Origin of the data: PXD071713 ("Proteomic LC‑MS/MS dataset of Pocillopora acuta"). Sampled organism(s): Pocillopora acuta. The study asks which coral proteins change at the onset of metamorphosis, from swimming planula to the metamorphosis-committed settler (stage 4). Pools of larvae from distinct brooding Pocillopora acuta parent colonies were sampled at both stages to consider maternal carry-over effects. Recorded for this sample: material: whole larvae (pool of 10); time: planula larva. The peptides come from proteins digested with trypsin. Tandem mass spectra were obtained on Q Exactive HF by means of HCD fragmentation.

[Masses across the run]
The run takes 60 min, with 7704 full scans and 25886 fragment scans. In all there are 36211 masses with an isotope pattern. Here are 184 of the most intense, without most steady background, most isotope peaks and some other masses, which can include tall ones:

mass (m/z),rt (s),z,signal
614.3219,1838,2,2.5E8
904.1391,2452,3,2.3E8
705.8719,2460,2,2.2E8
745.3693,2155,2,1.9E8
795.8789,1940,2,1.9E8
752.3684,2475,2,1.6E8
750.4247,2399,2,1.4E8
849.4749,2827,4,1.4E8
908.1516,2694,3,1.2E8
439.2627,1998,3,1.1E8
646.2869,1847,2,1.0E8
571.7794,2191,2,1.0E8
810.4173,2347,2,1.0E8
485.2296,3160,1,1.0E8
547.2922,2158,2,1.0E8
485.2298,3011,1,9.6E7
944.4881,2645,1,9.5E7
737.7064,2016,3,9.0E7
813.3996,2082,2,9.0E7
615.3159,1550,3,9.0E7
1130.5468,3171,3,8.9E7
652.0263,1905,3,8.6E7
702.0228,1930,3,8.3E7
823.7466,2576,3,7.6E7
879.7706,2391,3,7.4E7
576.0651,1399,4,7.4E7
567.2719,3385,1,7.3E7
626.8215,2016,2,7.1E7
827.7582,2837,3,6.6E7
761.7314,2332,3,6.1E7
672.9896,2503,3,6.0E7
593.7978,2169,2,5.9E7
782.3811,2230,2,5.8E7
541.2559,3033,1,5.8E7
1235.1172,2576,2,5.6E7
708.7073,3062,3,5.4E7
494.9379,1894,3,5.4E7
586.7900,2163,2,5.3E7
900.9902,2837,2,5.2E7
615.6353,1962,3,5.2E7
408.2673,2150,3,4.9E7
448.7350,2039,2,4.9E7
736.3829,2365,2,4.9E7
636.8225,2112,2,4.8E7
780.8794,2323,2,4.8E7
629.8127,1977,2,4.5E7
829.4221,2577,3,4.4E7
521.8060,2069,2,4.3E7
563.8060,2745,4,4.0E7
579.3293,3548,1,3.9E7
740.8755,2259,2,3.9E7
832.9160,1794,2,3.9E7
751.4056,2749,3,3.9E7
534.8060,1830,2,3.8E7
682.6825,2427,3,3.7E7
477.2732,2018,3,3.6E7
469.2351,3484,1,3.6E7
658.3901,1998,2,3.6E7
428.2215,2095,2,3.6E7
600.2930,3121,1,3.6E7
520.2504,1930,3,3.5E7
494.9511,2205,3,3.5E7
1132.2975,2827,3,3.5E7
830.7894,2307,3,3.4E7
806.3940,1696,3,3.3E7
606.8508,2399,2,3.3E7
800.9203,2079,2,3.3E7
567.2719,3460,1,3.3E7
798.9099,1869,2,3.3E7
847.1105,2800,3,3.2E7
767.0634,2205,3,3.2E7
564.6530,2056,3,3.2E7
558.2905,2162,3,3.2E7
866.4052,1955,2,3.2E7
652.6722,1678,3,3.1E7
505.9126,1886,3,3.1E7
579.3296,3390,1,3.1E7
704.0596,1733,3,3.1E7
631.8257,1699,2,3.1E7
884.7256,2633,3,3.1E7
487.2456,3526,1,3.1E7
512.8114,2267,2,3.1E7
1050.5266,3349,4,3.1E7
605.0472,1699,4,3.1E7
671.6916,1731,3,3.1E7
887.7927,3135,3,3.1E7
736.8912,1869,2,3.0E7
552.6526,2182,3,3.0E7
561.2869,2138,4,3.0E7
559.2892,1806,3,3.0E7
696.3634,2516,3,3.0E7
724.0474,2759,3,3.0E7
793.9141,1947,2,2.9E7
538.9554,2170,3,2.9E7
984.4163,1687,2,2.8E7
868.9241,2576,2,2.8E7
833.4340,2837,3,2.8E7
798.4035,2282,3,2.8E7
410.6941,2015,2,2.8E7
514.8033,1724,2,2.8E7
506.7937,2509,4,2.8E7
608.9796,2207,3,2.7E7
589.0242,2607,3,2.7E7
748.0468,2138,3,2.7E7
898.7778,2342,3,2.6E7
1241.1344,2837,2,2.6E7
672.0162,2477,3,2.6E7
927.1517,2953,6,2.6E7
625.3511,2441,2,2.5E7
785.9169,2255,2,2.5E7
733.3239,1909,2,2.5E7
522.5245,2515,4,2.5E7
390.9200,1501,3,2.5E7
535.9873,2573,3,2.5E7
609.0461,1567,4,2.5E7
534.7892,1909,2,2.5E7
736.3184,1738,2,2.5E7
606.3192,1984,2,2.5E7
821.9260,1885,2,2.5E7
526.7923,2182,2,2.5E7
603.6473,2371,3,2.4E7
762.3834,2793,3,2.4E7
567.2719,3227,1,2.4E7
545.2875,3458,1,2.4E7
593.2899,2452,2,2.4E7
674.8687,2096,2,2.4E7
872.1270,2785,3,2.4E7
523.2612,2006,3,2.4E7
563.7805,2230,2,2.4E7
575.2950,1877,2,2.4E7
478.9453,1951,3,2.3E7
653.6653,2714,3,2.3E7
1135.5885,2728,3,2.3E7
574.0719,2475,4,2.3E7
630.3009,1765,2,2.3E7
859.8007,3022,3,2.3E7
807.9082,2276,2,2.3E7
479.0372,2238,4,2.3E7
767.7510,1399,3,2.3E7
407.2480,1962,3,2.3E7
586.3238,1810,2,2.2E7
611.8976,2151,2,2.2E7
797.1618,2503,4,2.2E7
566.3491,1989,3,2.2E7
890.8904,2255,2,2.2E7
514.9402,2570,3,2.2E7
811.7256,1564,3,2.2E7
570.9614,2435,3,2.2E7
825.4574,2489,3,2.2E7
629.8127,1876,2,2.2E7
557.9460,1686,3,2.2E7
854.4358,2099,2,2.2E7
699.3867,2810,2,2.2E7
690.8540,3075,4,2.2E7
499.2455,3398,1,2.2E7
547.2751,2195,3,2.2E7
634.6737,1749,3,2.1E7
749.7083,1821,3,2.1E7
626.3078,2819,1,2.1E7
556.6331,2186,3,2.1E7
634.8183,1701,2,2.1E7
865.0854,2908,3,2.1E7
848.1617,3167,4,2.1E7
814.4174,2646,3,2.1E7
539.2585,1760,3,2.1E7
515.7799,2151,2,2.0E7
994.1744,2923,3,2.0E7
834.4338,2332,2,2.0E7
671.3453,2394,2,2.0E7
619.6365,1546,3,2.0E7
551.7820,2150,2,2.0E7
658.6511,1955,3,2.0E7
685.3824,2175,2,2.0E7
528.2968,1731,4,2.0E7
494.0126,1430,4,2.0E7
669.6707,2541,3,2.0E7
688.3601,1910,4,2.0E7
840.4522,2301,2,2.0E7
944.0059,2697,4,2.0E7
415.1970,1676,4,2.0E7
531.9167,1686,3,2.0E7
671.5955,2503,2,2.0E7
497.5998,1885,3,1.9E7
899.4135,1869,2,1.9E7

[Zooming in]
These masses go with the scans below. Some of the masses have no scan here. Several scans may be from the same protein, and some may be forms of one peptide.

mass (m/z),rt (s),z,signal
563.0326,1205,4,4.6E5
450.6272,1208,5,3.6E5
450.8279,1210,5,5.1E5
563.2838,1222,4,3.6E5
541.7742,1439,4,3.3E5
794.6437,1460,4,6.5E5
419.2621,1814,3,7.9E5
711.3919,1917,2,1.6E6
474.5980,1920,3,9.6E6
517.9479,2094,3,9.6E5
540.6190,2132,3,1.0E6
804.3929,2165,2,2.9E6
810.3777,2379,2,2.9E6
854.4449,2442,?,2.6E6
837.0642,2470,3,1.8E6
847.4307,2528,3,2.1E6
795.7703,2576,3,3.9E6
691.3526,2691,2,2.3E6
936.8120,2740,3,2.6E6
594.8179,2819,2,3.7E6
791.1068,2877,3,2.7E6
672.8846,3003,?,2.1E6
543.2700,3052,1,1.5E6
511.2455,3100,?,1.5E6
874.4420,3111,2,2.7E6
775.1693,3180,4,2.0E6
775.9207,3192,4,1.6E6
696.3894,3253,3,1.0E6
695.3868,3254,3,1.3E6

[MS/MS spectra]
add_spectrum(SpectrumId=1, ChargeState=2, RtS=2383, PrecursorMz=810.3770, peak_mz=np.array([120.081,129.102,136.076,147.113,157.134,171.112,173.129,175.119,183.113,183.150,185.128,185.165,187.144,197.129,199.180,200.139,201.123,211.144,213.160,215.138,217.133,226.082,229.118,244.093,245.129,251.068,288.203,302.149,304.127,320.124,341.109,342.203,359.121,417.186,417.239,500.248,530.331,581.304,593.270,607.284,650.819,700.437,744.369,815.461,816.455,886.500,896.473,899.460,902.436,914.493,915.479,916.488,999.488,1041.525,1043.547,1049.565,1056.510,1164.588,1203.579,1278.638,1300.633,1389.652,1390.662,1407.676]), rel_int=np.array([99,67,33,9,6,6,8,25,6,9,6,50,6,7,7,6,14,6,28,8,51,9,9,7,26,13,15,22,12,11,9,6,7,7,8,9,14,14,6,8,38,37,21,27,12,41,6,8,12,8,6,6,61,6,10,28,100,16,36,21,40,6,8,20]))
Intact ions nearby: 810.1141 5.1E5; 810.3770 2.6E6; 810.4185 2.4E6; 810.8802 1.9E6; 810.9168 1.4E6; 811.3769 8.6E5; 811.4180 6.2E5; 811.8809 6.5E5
Peptide call: DGFPFGPSAYYAATR
Chance of being right: 99%
Close rivals: none
Marked peaks: y10 1056.510 | Imm-F 120.081 | y9 999.488 | int(FP-28) 217.133 | y12 1300.633 | y12^2 650.819 | y11 1203.579 | Imm-Y 136.076 | int(FP) 245.129 | y1 175.119 | int(GFP) 302.149 | y6 744.369 | y5 581.304 | y8 902.436 | b3 320.124 | y9^2 500.248

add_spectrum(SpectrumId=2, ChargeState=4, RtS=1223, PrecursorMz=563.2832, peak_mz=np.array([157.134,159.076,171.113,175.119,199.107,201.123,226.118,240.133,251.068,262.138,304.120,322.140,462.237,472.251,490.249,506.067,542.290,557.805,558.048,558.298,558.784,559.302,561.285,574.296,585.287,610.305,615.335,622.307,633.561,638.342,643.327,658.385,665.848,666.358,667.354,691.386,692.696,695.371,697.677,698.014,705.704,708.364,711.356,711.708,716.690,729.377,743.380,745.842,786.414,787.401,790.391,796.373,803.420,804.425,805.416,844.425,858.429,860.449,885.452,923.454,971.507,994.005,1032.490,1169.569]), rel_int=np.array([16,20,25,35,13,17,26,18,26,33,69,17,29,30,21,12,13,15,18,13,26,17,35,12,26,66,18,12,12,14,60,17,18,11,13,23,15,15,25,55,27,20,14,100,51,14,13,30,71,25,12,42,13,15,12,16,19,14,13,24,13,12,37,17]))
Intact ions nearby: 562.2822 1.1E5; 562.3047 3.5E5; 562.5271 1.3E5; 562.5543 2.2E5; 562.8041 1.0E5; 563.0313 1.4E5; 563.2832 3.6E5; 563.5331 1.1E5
Peptide call: TGYVYRNPEVFHGEKPAER with an M+1 precursor
Chance of being right: 98%
Close rivals: none
Marked peaks: y7 786.414 | y15^3 610.305 | y16^3 643.327 | y17^3 M+1 698.014 | y18^3 716.690 | y1 175.119 | y4 472.251 | y8^2 462.237 | prec-17^4 558.784 | y17^3 697.677 | y8 923.454 | b2 159.076 | b3 322.140 | y6 729.377

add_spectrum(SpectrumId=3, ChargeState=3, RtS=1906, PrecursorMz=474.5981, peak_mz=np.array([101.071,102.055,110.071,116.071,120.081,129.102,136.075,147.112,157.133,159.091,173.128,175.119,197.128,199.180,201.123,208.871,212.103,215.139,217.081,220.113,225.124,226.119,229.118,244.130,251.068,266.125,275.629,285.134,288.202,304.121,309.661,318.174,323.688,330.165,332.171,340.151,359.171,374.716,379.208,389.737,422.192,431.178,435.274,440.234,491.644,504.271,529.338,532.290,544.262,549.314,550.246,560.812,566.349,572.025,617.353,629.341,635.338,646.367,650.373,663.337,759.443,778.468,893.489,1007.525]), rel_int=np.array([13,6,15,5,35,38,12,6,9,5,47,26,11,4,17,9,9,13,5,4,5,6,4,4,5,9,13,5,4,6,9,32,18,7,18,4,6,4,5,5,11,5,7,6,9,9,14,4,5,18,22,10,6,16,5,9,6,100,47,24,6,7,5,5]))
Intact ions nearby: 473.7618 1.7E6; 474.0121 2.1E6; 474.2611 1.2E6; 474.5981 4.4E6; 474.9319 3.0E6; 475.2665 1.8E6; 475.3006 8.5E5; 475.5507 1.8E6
Peptide call: FHHQLLPNFLR
Chance of being right: 99%
Close rivals: none
Marked peaks: y5 646.367 | Imm-F 120.081 | y1 175.119 | b5 663.337 | b4 550.246 | y5^2 323.688 | y4 549.314 | b5^2 332.171 | Imm-H 110.071 | b4^2 275.629 | Imm-Q 101.071 | b3 422.192 | y9-17^2 560.812 | y5-17 629.341 | int(HQ) 266.125 | int(PN) 212.103 | y3 435.274 | int(PNF) 359.171 | a5 635.338 | y6 759.443 | b2 285.134 | int(HQL) 379.208 | y2 288.202 | y4-17 532.290
Probable co-eluting peptide: TVELDTLLNDKPIQHR [z=4] - b2 201.123 | b3 330.165 | y3 440.234 | y5 650.373 | y6 778.468 | y7 893.489

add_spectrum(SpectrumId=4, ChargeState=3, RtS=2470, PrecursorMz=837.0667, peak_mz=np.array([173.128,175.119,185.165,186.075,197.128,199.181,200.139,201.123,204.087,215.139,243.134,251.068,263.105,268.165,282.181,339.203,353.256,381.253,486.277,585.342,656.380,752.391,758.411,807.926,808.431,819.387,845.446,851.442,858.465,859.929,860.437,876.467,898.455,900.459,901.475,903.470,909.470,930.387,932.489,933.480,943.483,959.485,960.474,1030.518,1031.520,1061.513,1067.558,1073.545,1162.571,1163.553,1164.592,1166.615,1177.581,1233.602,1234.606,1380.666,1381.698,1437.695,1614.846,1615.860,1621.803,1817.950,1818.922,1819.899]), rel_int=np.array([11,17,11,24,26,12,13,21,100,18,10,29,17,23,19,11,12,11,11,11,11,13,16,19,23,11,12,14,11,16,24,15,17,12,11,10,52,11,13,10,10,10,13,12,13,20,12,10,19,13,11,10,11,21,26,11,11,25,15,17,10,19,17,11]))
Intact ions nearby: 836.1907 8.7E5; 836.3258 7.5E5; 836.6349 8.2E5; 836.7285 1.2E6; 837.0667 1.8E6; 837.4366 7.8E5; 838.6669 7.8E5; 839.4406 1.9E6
Peptide call: VPALGFATYFVNSTK carrying about 892 Da of N-glycan of unsettled composition, taking the precursor as the M+2 isotope peak
Chance of being right: 90%
Close rivals: none
Marked peaks: ox HexNAc 204.087 | Y1^2 909.470 | b2 197.128 | y11 1234.606 | ox HexNAc-H2O 186.075 | Y0^2 M+1 808.431 | b3 268.165 | int(PAL) 282.181 | Y0^2 807.926 | Y1 1817.950 | Y0 M+1 1615.860 | Y0 1614.846 | y9 M+1 1031.520 | y9 1030.518 | b10 1067.558 | a4 353.256 | b6 585.342 | b7 656.380 | b4 381.253 | int(PALG) 339.203 | y10 1177.581 | b11 1166.615 | y8 959.485

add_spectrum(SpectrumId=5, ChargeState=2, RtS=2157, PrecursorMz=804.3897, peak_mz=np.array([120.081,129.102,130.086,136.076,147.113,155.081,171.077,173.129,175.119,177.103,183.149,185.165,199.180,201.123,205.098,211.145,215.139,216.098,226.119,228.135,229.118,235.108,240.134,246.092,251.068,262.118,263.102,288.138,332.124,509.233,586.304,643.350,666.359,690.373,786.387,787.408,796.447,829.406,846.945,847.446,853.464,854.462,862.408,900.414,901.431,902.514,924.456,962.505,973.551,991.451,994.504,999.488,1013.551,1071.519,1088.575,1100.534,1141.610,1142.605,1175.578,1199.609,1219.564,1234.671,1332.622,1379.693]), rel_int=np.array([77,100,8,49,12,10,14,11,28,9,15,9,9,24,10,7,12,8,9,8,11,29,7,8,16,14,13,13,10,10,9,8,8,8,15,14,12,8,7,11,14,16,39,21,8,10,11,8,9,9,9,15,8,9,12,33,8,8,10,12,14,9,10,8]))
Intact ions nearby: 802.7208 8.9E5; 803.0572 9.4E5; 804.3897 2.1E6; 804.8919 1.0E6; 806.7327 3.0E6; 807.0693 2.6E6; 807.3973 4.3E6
Peptide call: FKNFNQAFGFMTR
Chance of being right: 85%
Close rivals: another sequence or form (confidence 15%)
Marked peaks: Imm-F 120.081 | y1 175.119 | b11 1332.622 | y9 1071.519 | y7 829.406

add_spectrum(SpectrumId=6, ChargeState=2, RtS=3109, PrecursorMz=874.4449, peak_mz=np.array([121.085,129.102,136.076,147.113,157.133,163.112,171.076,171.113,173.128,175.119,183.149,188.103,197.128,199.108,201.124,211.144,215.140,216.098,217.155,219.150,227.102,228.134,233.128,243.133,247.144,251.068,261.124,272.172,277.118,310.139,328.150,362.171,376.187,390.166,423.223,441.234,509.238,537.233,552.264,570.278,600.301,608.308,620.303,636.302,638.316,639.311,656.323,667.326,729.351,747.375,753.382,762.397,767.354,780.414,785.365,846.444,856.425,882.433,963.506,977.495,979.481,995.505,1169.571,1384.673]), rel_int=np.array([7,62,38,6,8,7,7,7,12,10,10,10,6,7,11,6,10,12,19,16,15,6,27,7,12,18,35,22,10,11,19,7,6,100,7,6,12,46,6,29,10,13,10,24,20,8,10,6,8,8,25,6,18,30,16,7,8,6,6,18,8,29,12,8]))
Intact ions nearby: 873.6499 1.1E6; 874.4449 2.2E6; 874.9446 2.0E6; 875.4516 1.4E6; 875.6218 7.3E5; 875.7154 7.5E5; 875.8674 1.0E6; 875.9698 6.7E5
Peptide call: NTPETLEPIPYEFVV
Chance of being right: 99%
Close rivals: none
Marked peaks: int(PYE) 390.166 | int(PYEF) 537.233 | Imm-Y 136.076 | int(PETLE) 570.278 | b9 995.505 | y6 753.382 | int(PYEFV) 636.302 | b6-18 638.316 | y2 217.155 | int(TPE) 328.150 | b7-18 767.354 | b9-18 977.495 | b7 785.365 | b2 216.098 | int(TPE-18) 310.139 | a2 188.103 | b6 656.323 | int(PIPYE) 600.301 | b12 1384.673 | int(PIPYEF) 747.375 | int(PETLEP) 667.326 | int(PETL) 441.234 | int(EFV) 376.187 | y8 963.506 | b8 882.433

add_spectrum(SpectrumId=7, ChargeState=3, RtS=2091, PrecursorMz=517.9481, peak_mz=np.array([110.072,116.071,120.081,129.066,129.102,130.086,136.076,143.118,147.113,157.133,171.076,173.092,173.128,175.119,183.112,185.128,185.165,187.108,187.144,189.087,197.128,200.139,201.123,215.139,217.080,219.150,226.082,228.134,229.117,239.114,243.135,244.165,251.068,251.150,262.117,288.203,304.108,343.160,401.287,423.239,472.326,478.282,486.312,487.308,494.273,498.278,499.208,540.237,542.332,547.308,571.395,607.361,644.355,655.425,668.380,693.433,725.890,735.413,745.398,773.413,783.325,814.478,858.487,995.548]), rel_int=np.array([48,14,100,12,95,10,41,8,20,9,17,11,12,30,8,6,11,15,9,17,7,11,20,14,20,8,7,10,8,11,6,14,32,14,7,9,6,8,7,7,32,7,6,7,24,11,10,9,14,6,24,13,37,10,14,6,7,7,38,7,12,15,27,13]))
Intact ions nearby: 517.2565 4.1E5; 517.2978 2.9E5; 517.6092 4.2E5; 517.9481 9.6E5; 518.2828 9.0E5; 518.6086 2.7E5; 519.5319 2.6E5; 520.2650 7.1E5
Peptide call: TDLNLHLTPMQIR
Chance of being right: 99%
Close rivals: none
Marked peaks: Imm-H 110.072 | y6 745.398 | y5 644.355 | y1 175.119 | y7 858.487 | b9-18^2 494.273 | b2 217.080 | a2 189.087 | y11^2 668.380 | y8 995.548 | y8^2 498.278 | y2 288.203 | int(DLN) 343.160 | y12^2 725.890 | y4 547.308

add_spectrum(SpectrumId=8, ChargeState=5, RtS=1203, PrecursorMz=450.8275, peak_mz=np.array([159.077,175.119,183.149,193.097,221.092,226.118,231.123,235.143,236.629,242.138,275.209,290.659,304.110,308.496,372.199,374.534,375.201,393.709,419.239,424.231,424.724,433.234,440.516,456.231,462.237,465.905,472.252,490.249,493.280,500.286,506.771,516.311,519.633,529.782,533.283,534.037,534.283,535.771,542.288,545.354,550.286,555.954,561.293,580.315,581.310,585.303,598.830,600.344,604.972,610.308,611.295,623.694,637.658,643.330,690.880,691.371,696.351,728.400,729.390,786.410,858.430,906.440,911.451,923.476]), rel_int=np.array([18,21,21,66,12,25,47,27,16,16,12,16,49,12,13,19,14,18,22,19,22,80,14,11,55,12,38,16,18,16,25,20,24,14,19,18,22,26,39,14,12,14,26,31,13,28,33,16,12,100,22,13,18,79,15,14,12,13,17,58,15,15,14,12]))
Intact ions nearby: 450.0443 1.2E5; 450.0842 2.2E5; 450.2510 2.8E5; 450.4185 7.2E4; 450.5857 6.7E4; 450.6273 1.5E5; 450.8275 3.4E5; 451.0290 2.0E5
Peptide call: TGYVYRNPEVFHGEKPAER with an M+1 precursor
Chance of being right: 95%
Close rivals: none
Marked peaks: y15^3 610.308 | y16^3 643.330 | y7 786.410 | y8^2 462.237 | y4 472.252 | y10^2 585.303 | y9^2 535.771 | int(VYRN) M+1 534.283 | int(VYR) 419.239 | y1 175.119 | int(VYRN) 533.283 | y7^2 393.709 | b2 159.077 | y6 729.390 | y4^2 236.629 | y5 600.344 | y8-17 906.440 | y3 375.201 | y14^3 555.954 | y8 923.476 | y8^3 308.496 | y12^3 465.905

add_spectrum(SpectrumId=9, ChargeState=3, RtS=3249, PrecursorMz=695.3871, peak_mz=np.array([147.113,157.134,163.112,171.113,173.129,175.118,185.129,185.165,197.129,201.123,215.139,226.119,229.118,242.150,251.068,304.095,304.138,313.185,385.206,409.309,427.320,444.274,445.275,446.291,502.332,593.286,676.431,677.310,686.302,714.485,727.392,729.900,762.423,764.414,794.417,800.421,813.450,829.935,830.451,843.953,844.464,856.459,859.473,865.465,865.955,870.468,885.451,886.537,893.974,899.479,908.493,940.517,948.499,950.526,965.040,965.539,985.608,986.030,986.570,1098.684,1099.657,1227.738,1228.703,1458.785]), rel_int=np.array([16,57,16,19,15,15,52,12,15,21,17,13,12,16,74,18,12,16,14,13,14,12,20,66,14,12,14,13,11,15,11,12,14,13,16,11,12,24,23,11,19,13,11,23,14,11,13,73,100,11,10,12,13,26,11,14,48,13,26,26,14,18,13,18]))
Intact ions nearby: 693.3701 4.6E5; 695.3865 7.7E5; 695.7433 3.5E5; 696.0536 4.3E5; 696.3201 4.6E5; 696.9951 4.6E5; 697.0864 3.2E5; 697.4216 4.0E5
Peptide call: LAIGAAECQELVGDVLNKLK
Chance of being right: 90%
Close rivals: none
Marked peaks: y17^2 893.974 | y8 886.537 | a2 157.134 | b2 185.129 | y9 985.608 | y10 1098.684 | y18^2 950.526 | y15^2 829.935 | y16^2 865.465 | int(IG) 171.113 | y11 1227.738 | int(AEC) 304.095 | y13 1458.785 | int(AIG) 242.150 | y14^2 794.417 | y1 147.113 | int(AIGA) 313.185 | y6 714.485 | int(LVGD) 385.206 | y4 502.332 | y17-17^2 885.451 | y16-18^2 856.459 | y19^2 986.030 | y13^2 729.900

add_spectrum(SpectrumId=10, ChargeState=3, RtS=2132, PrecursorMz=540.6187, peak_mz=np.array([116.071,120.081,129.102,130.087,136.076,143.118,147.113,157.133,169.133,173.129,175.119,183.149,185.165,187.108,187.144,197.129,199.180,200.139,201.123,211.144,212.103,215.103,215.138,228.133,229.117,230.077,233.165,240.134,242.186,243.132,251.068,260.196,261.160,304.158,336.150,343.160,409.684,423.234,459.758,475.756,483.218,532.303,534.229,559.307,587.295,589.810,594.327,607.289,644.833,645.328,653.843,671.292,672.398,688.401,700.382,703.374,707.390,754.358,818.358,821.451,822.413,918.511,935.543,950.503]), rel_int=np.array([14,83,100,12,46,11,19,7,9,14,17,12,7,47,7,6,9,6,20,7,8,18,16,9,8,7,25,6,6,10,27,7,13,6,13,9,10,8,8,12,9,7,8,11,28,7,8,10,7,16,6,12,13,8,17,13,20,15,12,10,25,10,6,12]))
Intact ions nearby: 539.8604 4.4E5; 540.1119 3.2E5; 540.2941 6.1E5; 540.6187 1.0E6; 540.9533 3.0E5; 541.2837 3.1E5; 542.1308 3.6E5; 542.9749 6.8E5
Peptide call: DVVQDIKDGGGIFTR
Chance of being right: 99%
Close rivals: none
Marked peaks: Imm-F 120.081 | a2 187.108 | y8 822.413 | y7 707.390 | b2 215.103 | y1 175.119 | y12-17^2 645.328 | y13^2 703.374 | y9 950.503 | y9^2 475.756 | int(GGI) 228.133 | int(VQD) 343.160 | y3 423.234 | y11^2 589.810 | y10^2 532.303 | y12-18^2 644.833 | int(DGG) 230.077 | y12^2 653.843

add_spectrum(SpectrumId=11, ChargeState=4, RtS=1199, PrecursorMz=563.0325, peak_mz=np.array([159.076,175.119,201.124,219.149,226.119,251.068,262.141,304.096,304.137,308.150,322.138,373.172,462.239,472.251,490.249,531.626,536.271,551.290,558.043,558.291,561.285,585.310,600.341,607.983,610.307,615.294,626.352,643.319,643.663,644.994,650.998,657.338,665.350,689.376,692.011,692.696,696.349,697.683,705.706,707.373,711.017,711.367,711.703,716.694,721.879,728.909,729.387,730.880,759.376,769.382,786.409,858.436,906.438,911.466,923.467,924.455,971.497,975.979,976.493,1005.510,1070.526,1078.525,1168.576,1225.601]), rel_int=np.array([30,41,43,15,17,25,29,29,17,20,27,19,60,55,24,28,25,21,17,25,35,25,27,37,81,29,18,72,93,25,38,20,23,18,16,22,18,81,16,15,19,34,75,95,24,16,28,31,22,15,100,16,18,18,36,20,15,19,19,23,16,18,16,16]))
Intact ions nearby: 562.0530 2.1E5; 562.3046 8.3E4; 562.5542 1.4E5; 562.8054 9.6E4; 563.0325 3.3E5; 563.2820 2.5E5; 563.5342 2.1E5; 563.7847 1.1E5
Peptide call: TGYVYRNPEVFHGEKPAER
Chance of being right: 99%
Close rivals: none
Marked peaks: y7 786.409 | y18^3 716.694 | y17^3 697.683 | y15^3 610.307 | y16^3 643.319 | y8^2 462.239 | y4 472.251 | y1 175.119 | y8 923.467 | y6-18 711.367 | b2 159.076 | y6 729.387 | y5 600.341 | b3 322.138 | y10^2 585.310 | y8-17 906.438 | y9 1070.526 | y7-17 769.382

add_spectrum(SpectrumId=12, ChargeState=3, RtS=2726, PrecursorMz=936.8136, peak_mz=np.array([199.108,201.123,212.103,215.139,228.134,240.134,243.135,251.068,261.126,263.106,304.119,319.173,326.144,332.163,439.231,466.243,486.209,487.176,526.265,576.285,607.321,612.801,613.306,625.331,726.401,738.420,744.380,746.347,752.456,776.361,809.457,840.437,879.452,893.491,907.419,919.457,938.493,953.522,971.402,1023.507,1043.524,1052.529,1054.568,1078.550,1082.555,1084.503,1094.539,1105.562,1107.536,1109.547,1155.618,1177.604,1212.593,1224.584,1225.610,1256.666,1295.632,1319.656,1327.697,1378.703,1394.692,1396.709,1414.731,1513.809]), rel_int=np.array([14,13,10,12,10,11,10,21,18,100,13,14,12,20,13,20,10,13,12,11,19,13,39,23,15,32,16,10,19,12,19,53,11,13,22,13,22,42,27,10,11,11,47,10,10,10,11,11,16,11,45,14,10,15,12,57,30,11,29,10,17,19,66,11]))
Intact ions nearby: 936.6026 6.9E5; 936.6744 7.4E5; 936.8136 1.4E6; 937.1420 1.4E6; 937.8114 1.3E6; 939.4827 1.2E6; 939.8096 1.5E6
Peptide call: TSHLSVIAENGDAVSATTTINLFFGSR
Chance of being right: 99%
Close rivals: none
Marked peaks: y13 1414.731 | y11 1256.666 | y7 840.437 | y9 1054.568 | y10 1155.618 | y8 953.522 | y5 613.306 | b7 738.420 | b13 1295.632 | y12 1327.697 | b6 625.331 | b9 938.493 | y4 466.243 | b6-18 607.321 | y13-18 1396.709 | b8 809.457 | b14 1394.692 | y6 726.401 | b12 1224.584 | y3 319.173 | b19-18^2 919.457 | int(LS) 201.123 | b12^2 612.801 | b4 439.231 | b3 326.144 | int(TI) 215.139 | b5 526.265 | y14 1513.809 | b10 1052.529 | b11 1109.547 | int(IN) 228.134

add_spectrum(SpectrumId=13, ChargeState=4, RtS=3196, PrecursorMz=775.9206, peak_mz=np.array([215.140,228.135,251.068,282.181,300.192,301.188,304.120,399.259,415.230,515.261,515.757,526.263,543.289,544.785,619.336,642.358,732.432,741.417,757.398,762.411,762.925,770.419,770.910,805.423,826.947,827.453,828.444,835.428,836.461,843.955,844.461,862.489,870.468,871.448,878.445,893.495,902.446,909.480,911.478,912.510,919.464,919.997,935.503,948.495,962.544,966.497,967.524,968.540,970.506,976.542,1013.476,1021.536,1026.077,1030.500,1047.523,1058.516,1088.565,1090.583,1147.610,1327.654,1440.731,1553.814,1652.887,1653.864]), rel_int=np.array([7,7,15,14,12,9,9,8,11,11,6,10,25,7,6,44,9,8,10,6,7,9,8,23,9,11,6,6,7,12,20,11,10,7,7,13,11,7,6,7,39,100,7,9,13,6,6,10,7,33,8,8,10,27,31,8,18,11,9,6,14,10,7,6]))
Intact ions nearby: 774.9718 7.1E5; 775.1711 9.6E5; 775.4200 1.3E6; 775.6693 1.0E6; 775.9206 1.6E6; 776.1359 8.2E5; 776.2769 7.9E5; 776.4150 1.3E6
Peptide call: VSLVLNDKVLRDELEDLVQNYVQNGPK with an M+3 precursor
Chance of being right: 99%
Close rivals: none
Marked peaks: b16^2 919.997 | y6 642.358 | y8 919.464 | b17^2 976.542 | y9 1047.523 | y9-17 1030.500 | y5 543.289 | y7 805.423 | b3-18 282.181 | b3 300.192 | y4 415.230 | y8-17 902.446 | b15^2 862.489 | b18^2 1026.077 | y5-17 526.263 | y3 301.188 | b7 741.417 | b4 399.259 | prec-17^4 770.910 | int(LN) 228.135 | b17-18^2 967.524 | b16-17^2 911.478 | y9-17^2 515.757

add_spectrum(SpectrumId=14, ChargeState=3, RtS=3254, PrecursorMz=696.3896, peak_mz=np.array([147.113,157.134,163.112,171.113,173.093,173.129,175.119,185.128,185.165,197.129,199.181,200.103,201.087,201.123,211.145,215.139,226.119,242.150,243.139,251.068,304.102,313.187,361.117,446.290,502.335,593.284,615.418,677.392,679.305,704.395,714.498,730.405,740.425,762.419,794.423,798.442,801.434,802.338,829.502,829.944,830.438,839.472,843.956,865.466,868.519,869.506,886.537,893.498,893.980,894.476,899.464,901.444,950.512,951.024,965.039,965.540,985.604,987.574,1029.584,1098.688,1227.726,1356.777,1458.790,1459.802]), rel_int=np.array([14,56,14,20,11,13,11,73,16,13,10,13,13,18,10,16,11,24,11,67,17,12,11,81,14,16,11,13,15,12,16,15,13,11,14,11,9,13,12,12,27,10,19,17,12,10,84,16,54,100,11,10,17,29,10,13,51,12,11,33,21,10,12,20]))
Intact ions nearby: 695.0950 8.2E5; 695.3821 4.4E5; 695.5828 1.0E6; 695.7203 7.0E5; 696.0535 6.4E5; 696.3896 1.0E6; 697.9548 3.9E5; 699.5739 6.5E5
Peptide call: LAIGAAECQELVGDVLNKLK with an M+3 precursor
Chance of being right: 90%
Close rivals: none
Marked peaks: y17^2 M+1 894.476 | y8 886.537 | b2 185.128 | a2 157.134 | y17^2 893.980 | y9 985.604 | y10 1098.688 | int(AIG) 242.150 | y11 1227.726 | y13 M+1 1459.802 | y18^2 950.512 | y16^2 865.466 | y6 714.498 | y14^2 794.423 | y1 147.113 | y4 502.335 | int(GAA) 200.103 | y13 1458.790 | y15^2 829.944 | y7 829.502 | int(AIGA) 313.187 | y8-18 868.519 | int(ECQ) 361.117 | y5 615.418 | y8-17 869.506

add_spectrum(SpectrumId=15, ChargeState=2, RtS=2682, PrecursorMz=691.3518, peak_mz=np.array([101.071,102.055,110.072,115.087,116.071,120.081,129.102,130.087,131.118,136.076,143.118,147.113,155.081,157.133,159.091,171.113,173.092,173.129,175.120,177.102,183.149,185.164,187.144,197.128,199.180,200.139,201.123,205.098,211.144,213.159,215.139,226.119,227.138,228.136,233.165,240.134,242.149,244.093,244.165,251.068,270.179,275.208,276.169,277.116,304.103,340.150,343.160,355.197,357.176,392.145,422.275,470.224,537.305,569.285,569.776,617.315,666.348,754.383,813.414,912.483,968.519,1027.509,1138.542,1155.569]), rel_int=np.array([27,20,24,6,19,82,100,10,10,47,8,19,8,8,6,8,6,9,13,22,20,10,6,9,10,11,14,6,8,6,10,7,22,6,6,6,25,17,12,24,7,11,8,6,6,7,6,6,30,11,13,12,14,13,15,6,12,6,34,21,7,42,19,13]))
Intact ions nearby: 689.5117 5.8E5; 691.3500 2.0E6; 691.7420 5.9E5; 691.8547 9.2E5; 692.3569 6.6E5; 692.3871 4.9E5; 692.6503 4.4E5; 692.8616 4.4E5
Peptide call: [+42.0106]-ALQDVFEDFKK
Chance of being right: 99%
Close rivals: none
Marked peaks: y1-18 129.102 | Imm-F 120.081 | y8 1027.509 | y6 813.414 | int(LQD) 357.176 | Imm-Q 101.071 | b2 227.138 | y7 912.483 | Imm-E 102.055 | y9-17 1138.542 | y1 147.113 | y9-17^2 569.776 | y4 537.305 | b5 569.285 | y3 422.275 | y9 1155.569 | y5 666.348 | b4 470.224 | y2 275.208 | int(FED) 392.145 | y1-17 130.087 | int(QDV) 343.160 | b3 355.197

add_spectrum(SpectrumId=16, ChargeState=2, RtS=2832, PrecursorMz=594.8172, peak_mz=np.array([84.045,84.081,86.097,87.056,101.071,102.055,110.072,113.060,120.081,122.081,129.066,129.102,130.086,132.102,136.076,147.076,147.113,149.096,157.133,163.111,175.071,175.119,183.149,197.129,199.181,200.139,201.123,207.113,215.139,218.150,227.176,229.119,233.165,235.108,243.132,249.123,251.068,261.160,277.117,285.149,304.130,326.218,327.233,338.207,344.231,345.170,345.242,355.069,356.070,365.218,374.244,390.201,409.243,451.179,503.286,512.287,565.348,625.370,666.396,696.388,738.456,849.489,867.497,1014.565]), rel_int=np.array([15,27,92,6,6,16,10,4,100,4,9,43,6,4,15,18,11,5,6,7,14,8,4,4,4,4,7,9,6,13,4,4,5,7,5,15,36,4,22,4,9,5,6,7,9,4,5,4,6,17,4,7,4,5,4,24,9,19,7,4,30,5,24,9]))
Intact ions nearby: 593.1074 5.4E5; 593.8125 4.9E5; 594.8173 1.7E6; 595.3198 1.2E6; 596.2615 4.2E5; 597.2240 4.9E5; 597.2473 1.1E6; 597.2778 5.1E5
Peptide call: SSFELIFFAK
Chance of being right: 99%
Close rivals: none
Marked peaks: Imm-F 120.081 | Imm-L/I 86.097 | y1-18 129.102 | y6 738.456 | Imm-K-17 84.081 | y4 512.287 | y7 867.497 | int(FE) 277.117 | y5 625.370 | a2 147.076 | y3 365.218 | Imm-E 102.055 | Imm-E-18 84.045 | int(FE-28) 249.123 | b2 175.071 | y2 218.150 | y1 147.113 | int(SF-28) 207.113 | y8 1014.565 | b3-18 304.130 | int(FEL) 390.201 | y2-17 201.123 | int(SF) 235.108 | y1-17 130.086 | int(EL-28) 215.139 | b4 451.179 | y7-18 849.489 | int(IF-28) 233.165 | int(EL) 243.132 | int(LI-28) 199.181 | int(IF) 261.160 | int(FELI) 503.286 | int(LI) 227.176 | y2-18 200.139 | int(LIF) 374.244

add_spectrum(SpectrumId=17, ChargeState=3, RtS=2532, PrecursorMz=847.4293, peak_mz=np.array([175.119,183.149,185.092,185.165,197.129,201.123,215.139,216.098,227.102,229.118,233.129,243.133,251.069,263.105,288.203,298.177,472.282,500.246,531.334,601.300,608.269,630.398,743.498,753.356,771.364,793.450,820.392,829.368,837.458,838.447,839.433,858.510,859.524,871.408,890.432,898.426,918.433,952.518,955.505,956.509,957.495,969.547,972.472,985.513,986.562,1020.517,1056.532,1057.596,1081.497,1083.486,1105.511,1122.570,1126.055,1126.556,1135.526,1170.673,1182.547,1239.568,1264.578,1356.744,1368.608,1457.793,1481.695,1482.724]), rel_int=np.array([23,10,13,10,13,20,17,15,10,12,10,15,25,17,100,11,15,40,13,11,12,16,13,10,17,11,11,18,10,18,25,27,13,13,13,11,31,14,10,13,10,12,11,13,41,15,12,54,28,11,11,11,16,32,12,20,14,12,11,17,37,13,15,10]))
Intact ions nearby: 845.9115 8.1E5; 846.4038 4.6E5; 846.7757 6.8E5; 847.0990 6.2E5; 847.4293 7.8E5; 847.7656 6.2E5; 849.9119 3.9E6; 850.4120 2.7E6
Peptide call: IRDDPSSFYTGELAQDIVKDIR with an M+2 precursor
Chance of being right: 99%
Close rivals: none
Marked peaks: y2 288.203 | y9 1057.596 | y8 986.562 | b4 500.246 | b12 1368.608 | y20-17^2 1126.556 | b8 918.433 | b9 1081.497 | y7 858.510 | y1 175.119 | int(DI-28) 201.123 | y10 1170.673 | y12 1356.744 | int(EL-28) 215.139 | b7 771.364 | y5 630.398 | b20^2 1126.055 | b13 1481.695 | int(EL) 243.133 | b10 1182.547 | a8 890.432 | int(PS) 185.092 | y4 531.334 | y13 1457.793 | int(DI) 229.118 | y8-17 969.547 | b11 1239.568 | b16^2 898.426 | b7-18 753.356

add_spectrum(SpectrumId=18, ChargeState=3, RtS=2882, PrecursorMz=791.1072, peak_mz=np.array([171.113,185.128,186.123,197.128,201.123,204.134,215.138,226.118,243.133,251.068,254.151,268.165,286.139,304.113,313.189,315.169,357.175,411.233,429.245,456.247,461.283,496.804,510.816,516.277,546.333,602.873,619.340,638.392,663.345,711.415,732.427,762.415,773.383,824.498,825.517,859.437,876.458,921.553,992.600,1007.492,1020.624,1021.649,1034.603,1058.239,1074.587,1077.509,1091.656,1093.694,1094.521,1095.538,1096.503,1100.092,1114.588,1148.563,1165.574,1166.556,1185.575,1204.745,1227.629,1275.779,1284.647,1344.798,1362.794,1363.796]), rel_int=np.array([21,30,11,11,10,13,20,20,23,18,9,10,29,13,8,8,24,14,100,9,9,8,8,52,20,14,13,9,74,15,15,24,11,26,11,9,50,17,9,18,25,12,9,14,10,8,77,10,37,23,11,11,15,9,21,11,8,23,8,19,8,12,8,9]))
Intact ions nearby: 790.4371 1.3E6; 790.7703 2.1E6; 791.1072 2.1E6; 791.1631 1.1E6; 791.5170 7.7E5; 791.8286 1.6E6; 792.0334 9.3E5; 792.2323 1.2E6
Peptide call: AVDAVVRLPVALASMNVFSPQGK with an M+2 precursor
Chance of being right: 99%
Close rivals: none
Marked peaks: y4 429.245 | b11 1091.656 | y6 663.345 | y5 516.277 | y8 876.458 | y10 1094.521 | int(AL) 185.128 | b3 286.139 | b8 824.498 | b10 1020.624 | b4 357.175 | y7 762.415 | b12 1204.745 | b2 171.113 | y11 1165.574 | b11^2 546.333 | int(PQ) 226.118 | b13 1275.779 | y9 1007.492 | b9 921.553 | b7 711.415 | y4-18 411.233 | b12^2 602.873 | y2 204.134 | b14-18 1344.798 | y2-18 186.123 | y21^2 1100.092 | int(PV) 197.128 | int(PVA) 268.165 | b21-18^2 1074.587 | b9^2 461.283 | b5 456.247 | b13^2 638.392 | y8-17 859.437 | b14 M+1 1363.796 | y3-17 315.169 | b14 1362.794 | b10^2 510.816 | y10-17 1077.509

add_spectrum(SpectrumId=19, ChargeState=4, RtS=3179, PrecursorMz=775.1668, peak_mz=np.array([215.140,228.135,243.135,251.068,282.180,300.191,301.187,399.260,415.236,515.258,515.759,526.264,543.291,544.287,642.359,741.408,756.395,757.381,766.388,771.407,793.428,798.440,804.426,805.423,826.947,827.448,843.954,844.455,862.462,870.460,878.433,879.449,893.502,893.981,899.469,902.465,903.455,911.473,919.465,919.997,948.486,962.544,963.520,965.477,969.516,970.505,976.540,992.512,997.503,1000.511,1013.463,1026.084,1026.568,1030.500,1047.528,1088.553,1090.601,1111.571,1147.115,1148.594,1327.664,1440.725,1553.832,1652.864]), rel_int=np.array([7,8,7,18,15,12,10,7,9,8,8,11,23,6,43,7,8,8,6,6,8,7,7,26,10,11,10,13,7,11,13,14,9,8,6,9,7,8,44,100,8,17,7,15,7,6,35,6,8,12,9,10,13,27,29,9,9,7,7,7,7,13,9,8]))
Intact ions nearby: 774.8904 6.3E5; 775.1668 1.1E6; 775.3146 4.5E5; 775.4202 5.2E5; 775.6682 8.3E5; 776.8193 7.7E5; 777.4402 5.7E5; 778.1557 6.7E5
Peptide call: VSLVLNDKVLRDELEDLVQNYVQNGPK
Chance of being right: 90%
Close rivals: none
Marked peaks: b16^2 919.997 | y8 919.465 | y6 642.359 | b17^2 976.540 | y9 1047.528 | y9-17 1030.500 | y7 805.423 | y5 543.291 | b3-18 282.180 | b3 300.191 | y5-17 526.264 | y3 301.187 | b18^2 1026.084 | y4 415.236 | b16-17^2 911.473 | y9-17^2 515.759 | int(LN) 228.135 | int(EL) 243.135 | b20^2 1147.115 | b4 399.260 | b7 741.408 | int(EL-28) 215.140

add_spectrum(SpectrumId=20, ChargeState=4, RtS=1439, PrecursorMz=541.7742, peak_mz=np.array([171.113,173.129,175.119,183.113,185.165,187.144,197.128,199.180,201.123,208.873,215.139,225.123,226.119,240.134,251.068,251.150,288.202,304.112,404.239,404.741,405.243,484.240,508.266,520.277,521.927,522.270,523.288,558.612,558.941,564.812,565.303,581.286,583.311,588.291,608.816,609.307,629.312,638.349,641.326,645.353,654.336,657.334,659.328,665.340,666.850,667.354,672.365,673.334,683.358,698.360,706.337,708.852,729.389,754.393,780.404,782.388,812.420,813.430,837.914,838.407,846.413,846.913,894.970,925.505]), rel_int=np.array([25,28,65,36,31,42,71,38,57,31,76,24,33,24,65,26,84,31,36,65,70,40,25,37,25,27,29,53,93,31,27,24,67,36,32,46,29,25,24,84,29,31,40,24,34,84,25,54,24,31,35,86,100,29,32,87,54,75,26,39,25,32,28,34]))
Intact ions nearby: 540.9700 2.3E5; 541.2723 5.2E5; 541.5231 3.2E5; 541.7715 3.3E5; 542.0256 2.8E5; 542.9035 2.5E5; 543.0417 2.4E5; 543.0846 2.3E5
Peptide call: ELEVQFAEGDRKTPQQMR with an M+2 precursor
Chance of being right: 90%
Close rivals: none
Marked peaks: y13^2 782.388 | y12^2 708.852 | a2 215.139 | y1 175.119 | y11^2 673.334 | y5 659.328 | y14^2 M+1 846.913 | y10^2 608.816 | y13^3 521.927 | y14^2 846.413 | b2-18 225.123 | b5-18 581.286

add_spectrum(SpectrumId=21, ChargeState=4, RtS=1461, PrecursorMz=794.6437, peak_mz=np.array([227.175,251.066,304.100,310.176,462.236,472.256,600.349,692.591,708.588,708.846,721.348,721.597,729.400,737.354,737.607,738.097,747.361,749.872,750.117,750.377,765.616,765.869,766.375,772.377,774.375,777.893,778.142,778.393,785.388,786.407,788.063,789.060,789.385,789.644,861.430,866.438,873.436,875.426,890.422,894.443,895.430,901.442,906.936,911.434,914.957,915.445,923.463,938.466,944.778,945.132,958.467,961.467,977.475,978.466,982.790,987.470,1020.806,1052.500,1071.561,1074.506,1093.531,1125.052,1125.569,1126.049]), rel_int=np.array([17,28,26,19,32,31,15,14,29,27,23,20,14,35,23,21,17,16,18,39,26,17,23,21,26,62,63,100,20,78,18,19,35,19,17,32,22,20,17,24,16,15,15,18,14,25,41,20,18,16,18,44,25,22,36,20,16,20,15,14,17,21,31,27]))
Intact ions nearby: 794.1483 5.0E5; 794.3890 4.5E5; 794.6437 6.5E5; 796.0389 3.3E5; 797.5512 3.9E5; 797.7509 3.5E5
Peptide call: LLDSM[+15.9949]GYKTGYVYRNPEVFHGEKPAER with an M+3 precursor
Chance of being right: 80%
Close rivals: LLDSM[+15.9949]GYKTGYVYRN[+0.9840]PEVFHGEKPAER with an M+2 precursor (confidence 10%)
Marked peaks under the best match: prec-64^4 M+2 778.393 | y7 786.407 | prec-64^4 M+1 778.142 | prec-64^4 777.893 | y8 923.463 | y19^3 750.377 | y25^3 982.790 | prec-18^4 789.385 | y25^4 737.354 | y22^3 866.438 | y8^2 462.236 | b19^2 1125.569 | y4 472.256 | y26^4 765.616 | y23^3 915.445 | y25^4 M+1 737.607 | y19^2 1125.052 | prec-17^4 789.644 | y26^4 M+1 765.869 | b2 227.175 | y5 600.349 | y6 729.400 | y15^2 914.957

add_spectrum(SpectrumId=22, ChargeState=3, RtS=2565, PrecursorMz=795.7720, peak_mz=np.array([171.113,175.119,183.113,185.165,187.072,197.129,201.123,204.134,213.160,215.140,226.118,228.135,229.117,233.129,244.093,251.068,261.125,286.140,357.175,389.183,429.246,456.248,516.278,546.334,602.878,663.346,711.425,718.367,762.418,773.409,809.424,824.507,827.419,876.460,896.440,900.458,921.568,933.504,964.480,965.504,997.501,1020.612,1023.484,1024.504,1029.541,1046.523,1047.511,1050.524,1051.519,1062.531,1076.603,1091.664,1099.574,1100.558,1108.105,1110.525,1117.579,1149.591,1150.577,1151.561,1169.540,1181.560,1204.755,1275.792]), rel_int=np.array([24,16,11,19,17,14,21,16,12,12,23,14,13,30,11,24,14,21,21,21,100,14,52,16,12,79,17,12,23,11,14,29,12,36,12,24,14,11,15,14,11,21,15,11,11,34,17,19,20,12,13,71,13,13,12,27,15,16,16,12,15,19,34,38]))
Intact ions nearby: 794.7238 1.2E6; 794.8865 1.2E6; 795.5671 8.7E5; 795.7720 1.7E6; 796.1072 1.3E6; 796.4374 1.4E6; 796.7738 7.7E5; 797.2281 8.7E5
Peptide call: AVDAVVRLPVALASM[+15.9949]NVFSPQGK
Chance of being right: 99%
Close rivals: none
Marked peaks: y4 429.246 | y6 663.346 | b11 1091.664 | y5 516.278 | b13 1275.792 | y8 876.460 | b12 1204.755 | y10-64 1046.523 | b8 824.507 | y10 1110.525 | b2 171.113 | y7 762.418 | int(PQ) 226.118 | b3 286.140 | b10 1020.612 | b4 357.175 | y11 1181.560 | b7 711.425 | int(DA) 187.072 | y2 204.134 | b11^2 546.334 | y9 1023.484 | b5 456.248 | b9 921.568 | int(PV) 197.129 | y21-17^2 1099.574 | y21^2 1108.105 | b12^2 602.878

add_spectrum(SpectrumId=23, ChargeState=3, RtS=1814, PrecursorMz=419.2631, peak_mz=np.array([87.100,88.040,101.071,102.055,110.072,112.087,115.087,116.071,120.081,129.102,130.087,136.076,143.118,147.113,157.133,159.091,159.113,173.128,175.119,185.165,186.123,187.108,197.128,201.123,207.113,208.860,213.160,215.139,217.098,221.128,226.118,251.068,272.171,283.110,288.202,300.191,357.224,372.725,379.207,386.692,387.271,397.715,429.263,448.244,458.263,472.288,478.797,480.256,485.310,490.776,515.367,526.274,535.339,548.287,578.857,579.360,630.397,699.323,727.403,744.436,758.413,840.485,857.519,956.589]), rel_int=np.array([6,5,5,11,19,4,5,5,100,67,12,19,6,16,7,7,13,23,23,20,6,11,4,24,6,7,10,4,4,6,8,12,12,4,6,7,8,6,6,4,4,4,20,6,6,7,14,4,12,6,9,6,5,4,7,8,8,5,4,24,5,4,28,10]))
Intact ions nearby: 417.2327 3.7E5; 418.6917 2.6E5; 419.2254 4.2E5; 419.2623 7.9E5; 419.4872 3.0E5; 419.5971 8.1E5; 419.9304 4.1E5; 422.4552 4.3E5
Peptide call: VSLVLNDKVLR
Chance of being right: 99%
Close rivals: none
Marked peaks: y7 857.519 | y6 744.436 | y1 175.119 | y7^2 429.263 | y8^2 478.797 | a2 159.113 | b2 187.108 | y8 956.589 | y4 515.367 | y5 630.397 | y10^2 M+1 579.360 | y10^2 578.857 | b3 300.191 | y6^2 372.725 | y2 288.202 | y9^2 535.339 | Imm-D 88.040 | y6-17 727.403 | y3 387.271 | Imm-R-17 112.087 | y7-17 840.485

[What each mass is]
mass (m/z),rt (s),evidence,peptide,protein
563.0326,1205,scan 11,TGYVYRNPEVFHGEKPAER,Class II aldolase/adducin N-terminal domain-containing protein (A0A3M6V6J9)
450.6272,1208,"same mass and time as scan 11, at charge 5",TGYVYRNPEVFHGEKPAER,Class II aldolase/adducin N-terminal domain-containing protein (A0A3M6V6J9)
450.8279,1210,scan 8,TGYVYRNPEVFHGEKPAER with an M+1 precursor,Class II aldolase/adducin N-terminal domain-containing protein (A0A3M6V6J9)
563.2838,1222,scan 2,TGYVYRNPEVFHGEKPAER with an M+1 precursor,Class II aldolase/adducin N-terminal domain-containing protein (A0A3M6V6J9)
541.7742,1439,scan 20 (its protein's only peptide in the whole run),ELEVQFAEGDRKTPQQMR with an M+2 precursor,RRM domain-containing protein (A0A3M6U1T6) (rests on one peptide)
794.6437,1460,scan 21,LLDSM[+15.9949]GYKTGYVYRNPEVFHGEKPAER with an M+3 precursor (uncertain),Class II aldolase/adducin N-terminal domain-containing protein (A0A3M6V6J9)
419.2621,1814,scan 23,VSLVLNDKVLR,Class II aldolase/adducin N-terminal domain-containing protein (A0A3M6V6J9)
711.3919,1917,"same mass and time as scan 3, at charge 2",FHHQLLPNFLR,Gamma-glutamyltransferase (A0A3M6UZ92)
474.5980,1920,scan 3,FHHQLLPNFLR,Gamma-glutamyltransferase (A0A3M6UZ92)
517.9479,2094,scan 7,TDLNLHLTPMQIR,alpha-mannosidase (A0A3M6TF25)
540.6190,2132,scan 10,DVVQDIKDGGGIFTR,Gamma-glutamyltransferase (A0A3M6UZ92)
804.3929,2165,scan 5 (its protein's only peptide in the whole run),FKNFNQAFGFMTR,4a-hydroxytetrahydrobiopterin dehydratase (A0A3M6V4E1) (rests on one peptide)
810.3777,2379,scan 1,DGFPFGPSAYYAATR,Gamma-glutamyltransferase (A0A3M6UZ92)
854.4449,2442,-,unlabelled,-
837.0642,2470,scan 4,"VPALGFATYFVNSTK carrying about 892 Da of N-glycan of unsettled composition, taking the precursor as the M+2 isotope peak",alpha-mannosidase (A0A3M6TF25)
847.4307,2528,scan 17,IRDDPSSFYTGELAQDIVKDIR with an M+2 precursor,Gamma-glutamyltransferase (A0A3M6UZ92)
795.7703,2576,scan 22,AVDAVVRLPVALASM[+15.9949]NVFSPQGK,alpha-mannosidase (A0A3M6TF25)
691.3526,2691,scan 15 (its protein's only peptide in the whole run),[+42.0106]-ALQDVFEDFKK,Dual serine/threonine and tyrosine protein kinase (A0A3M6TL50) (rests on one peptide)
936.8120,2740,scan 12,TSHLSVIAENGDAVSATTTINLFFGSR,Gamma-glutamyltransferase (A0A3M6UZ92)
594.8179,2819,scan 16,SSFELIFFAK,alpha-mannosidase (A0A3M6TF25)
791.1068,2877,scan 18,AVDAVVRLPVALASMNVFSPQGK with an M+2 precursor,alpha-mannosidase (A0A3M6TF25)
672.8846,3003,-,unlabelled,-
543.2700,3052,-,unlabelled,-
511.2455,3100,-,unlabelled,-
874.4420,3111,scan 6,NTPETLEPIPYEFVV,Large ribosomal subunit protein eL21 (A0A3M6TFV0)
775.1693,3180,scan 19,VSLVLNDKVLRDELEDLVQNYVQNGPK,Class II aldolase/adducin N-terminal domain-containing protein (A0A3M6V6J9)
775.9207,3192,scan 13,VSLVLNDKVLRDELEDLVQNYVQNGPK with an M+3 precursor,Class II aldolase/adducin N-terminal domain-containing protein (A0A3M6V6J9)
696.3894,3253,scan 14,LAIGAAECQELVGDVLNKLK with an M+3 precursor,alpha-mannosidase (A0A3M6TF25)
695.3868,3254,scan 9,LAIGAAECQELVGDVLNKLK,alpha-mannosidase (A0A3M6TF25)

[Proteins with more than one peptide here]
- Scans 1, 3, 10, 12 and 17: 5 peptides of Gamma-glutamyltransferase (pdam_00021829, A0A3M6UZ92, Pocillopora damicornis). These scans cover residues 256-277, 395-405, 690-704, 762-776 and 907-933 of its 1124 residues.
- Scans 2, 8, 11, 13, 19, 21 and 23: 4 peptides of Class II aldolase/adducin N-terminal domain-containing protein (pdam_00003556, A0A3M6V6J9, Pocillopora damicornis). These scans cover residues 46-72 and 357-383 of its 593 residues.
- Scans 4, 7, 9, 14, 16, 18 and 22: 5 peptides of alpha-mannosidase (pdam_00016808, A0A3M6TF25, Pocillopora damicornis). These scans cover residues 731-750, 792-814, 841-865 and 1275-1287 of its 1304 residues.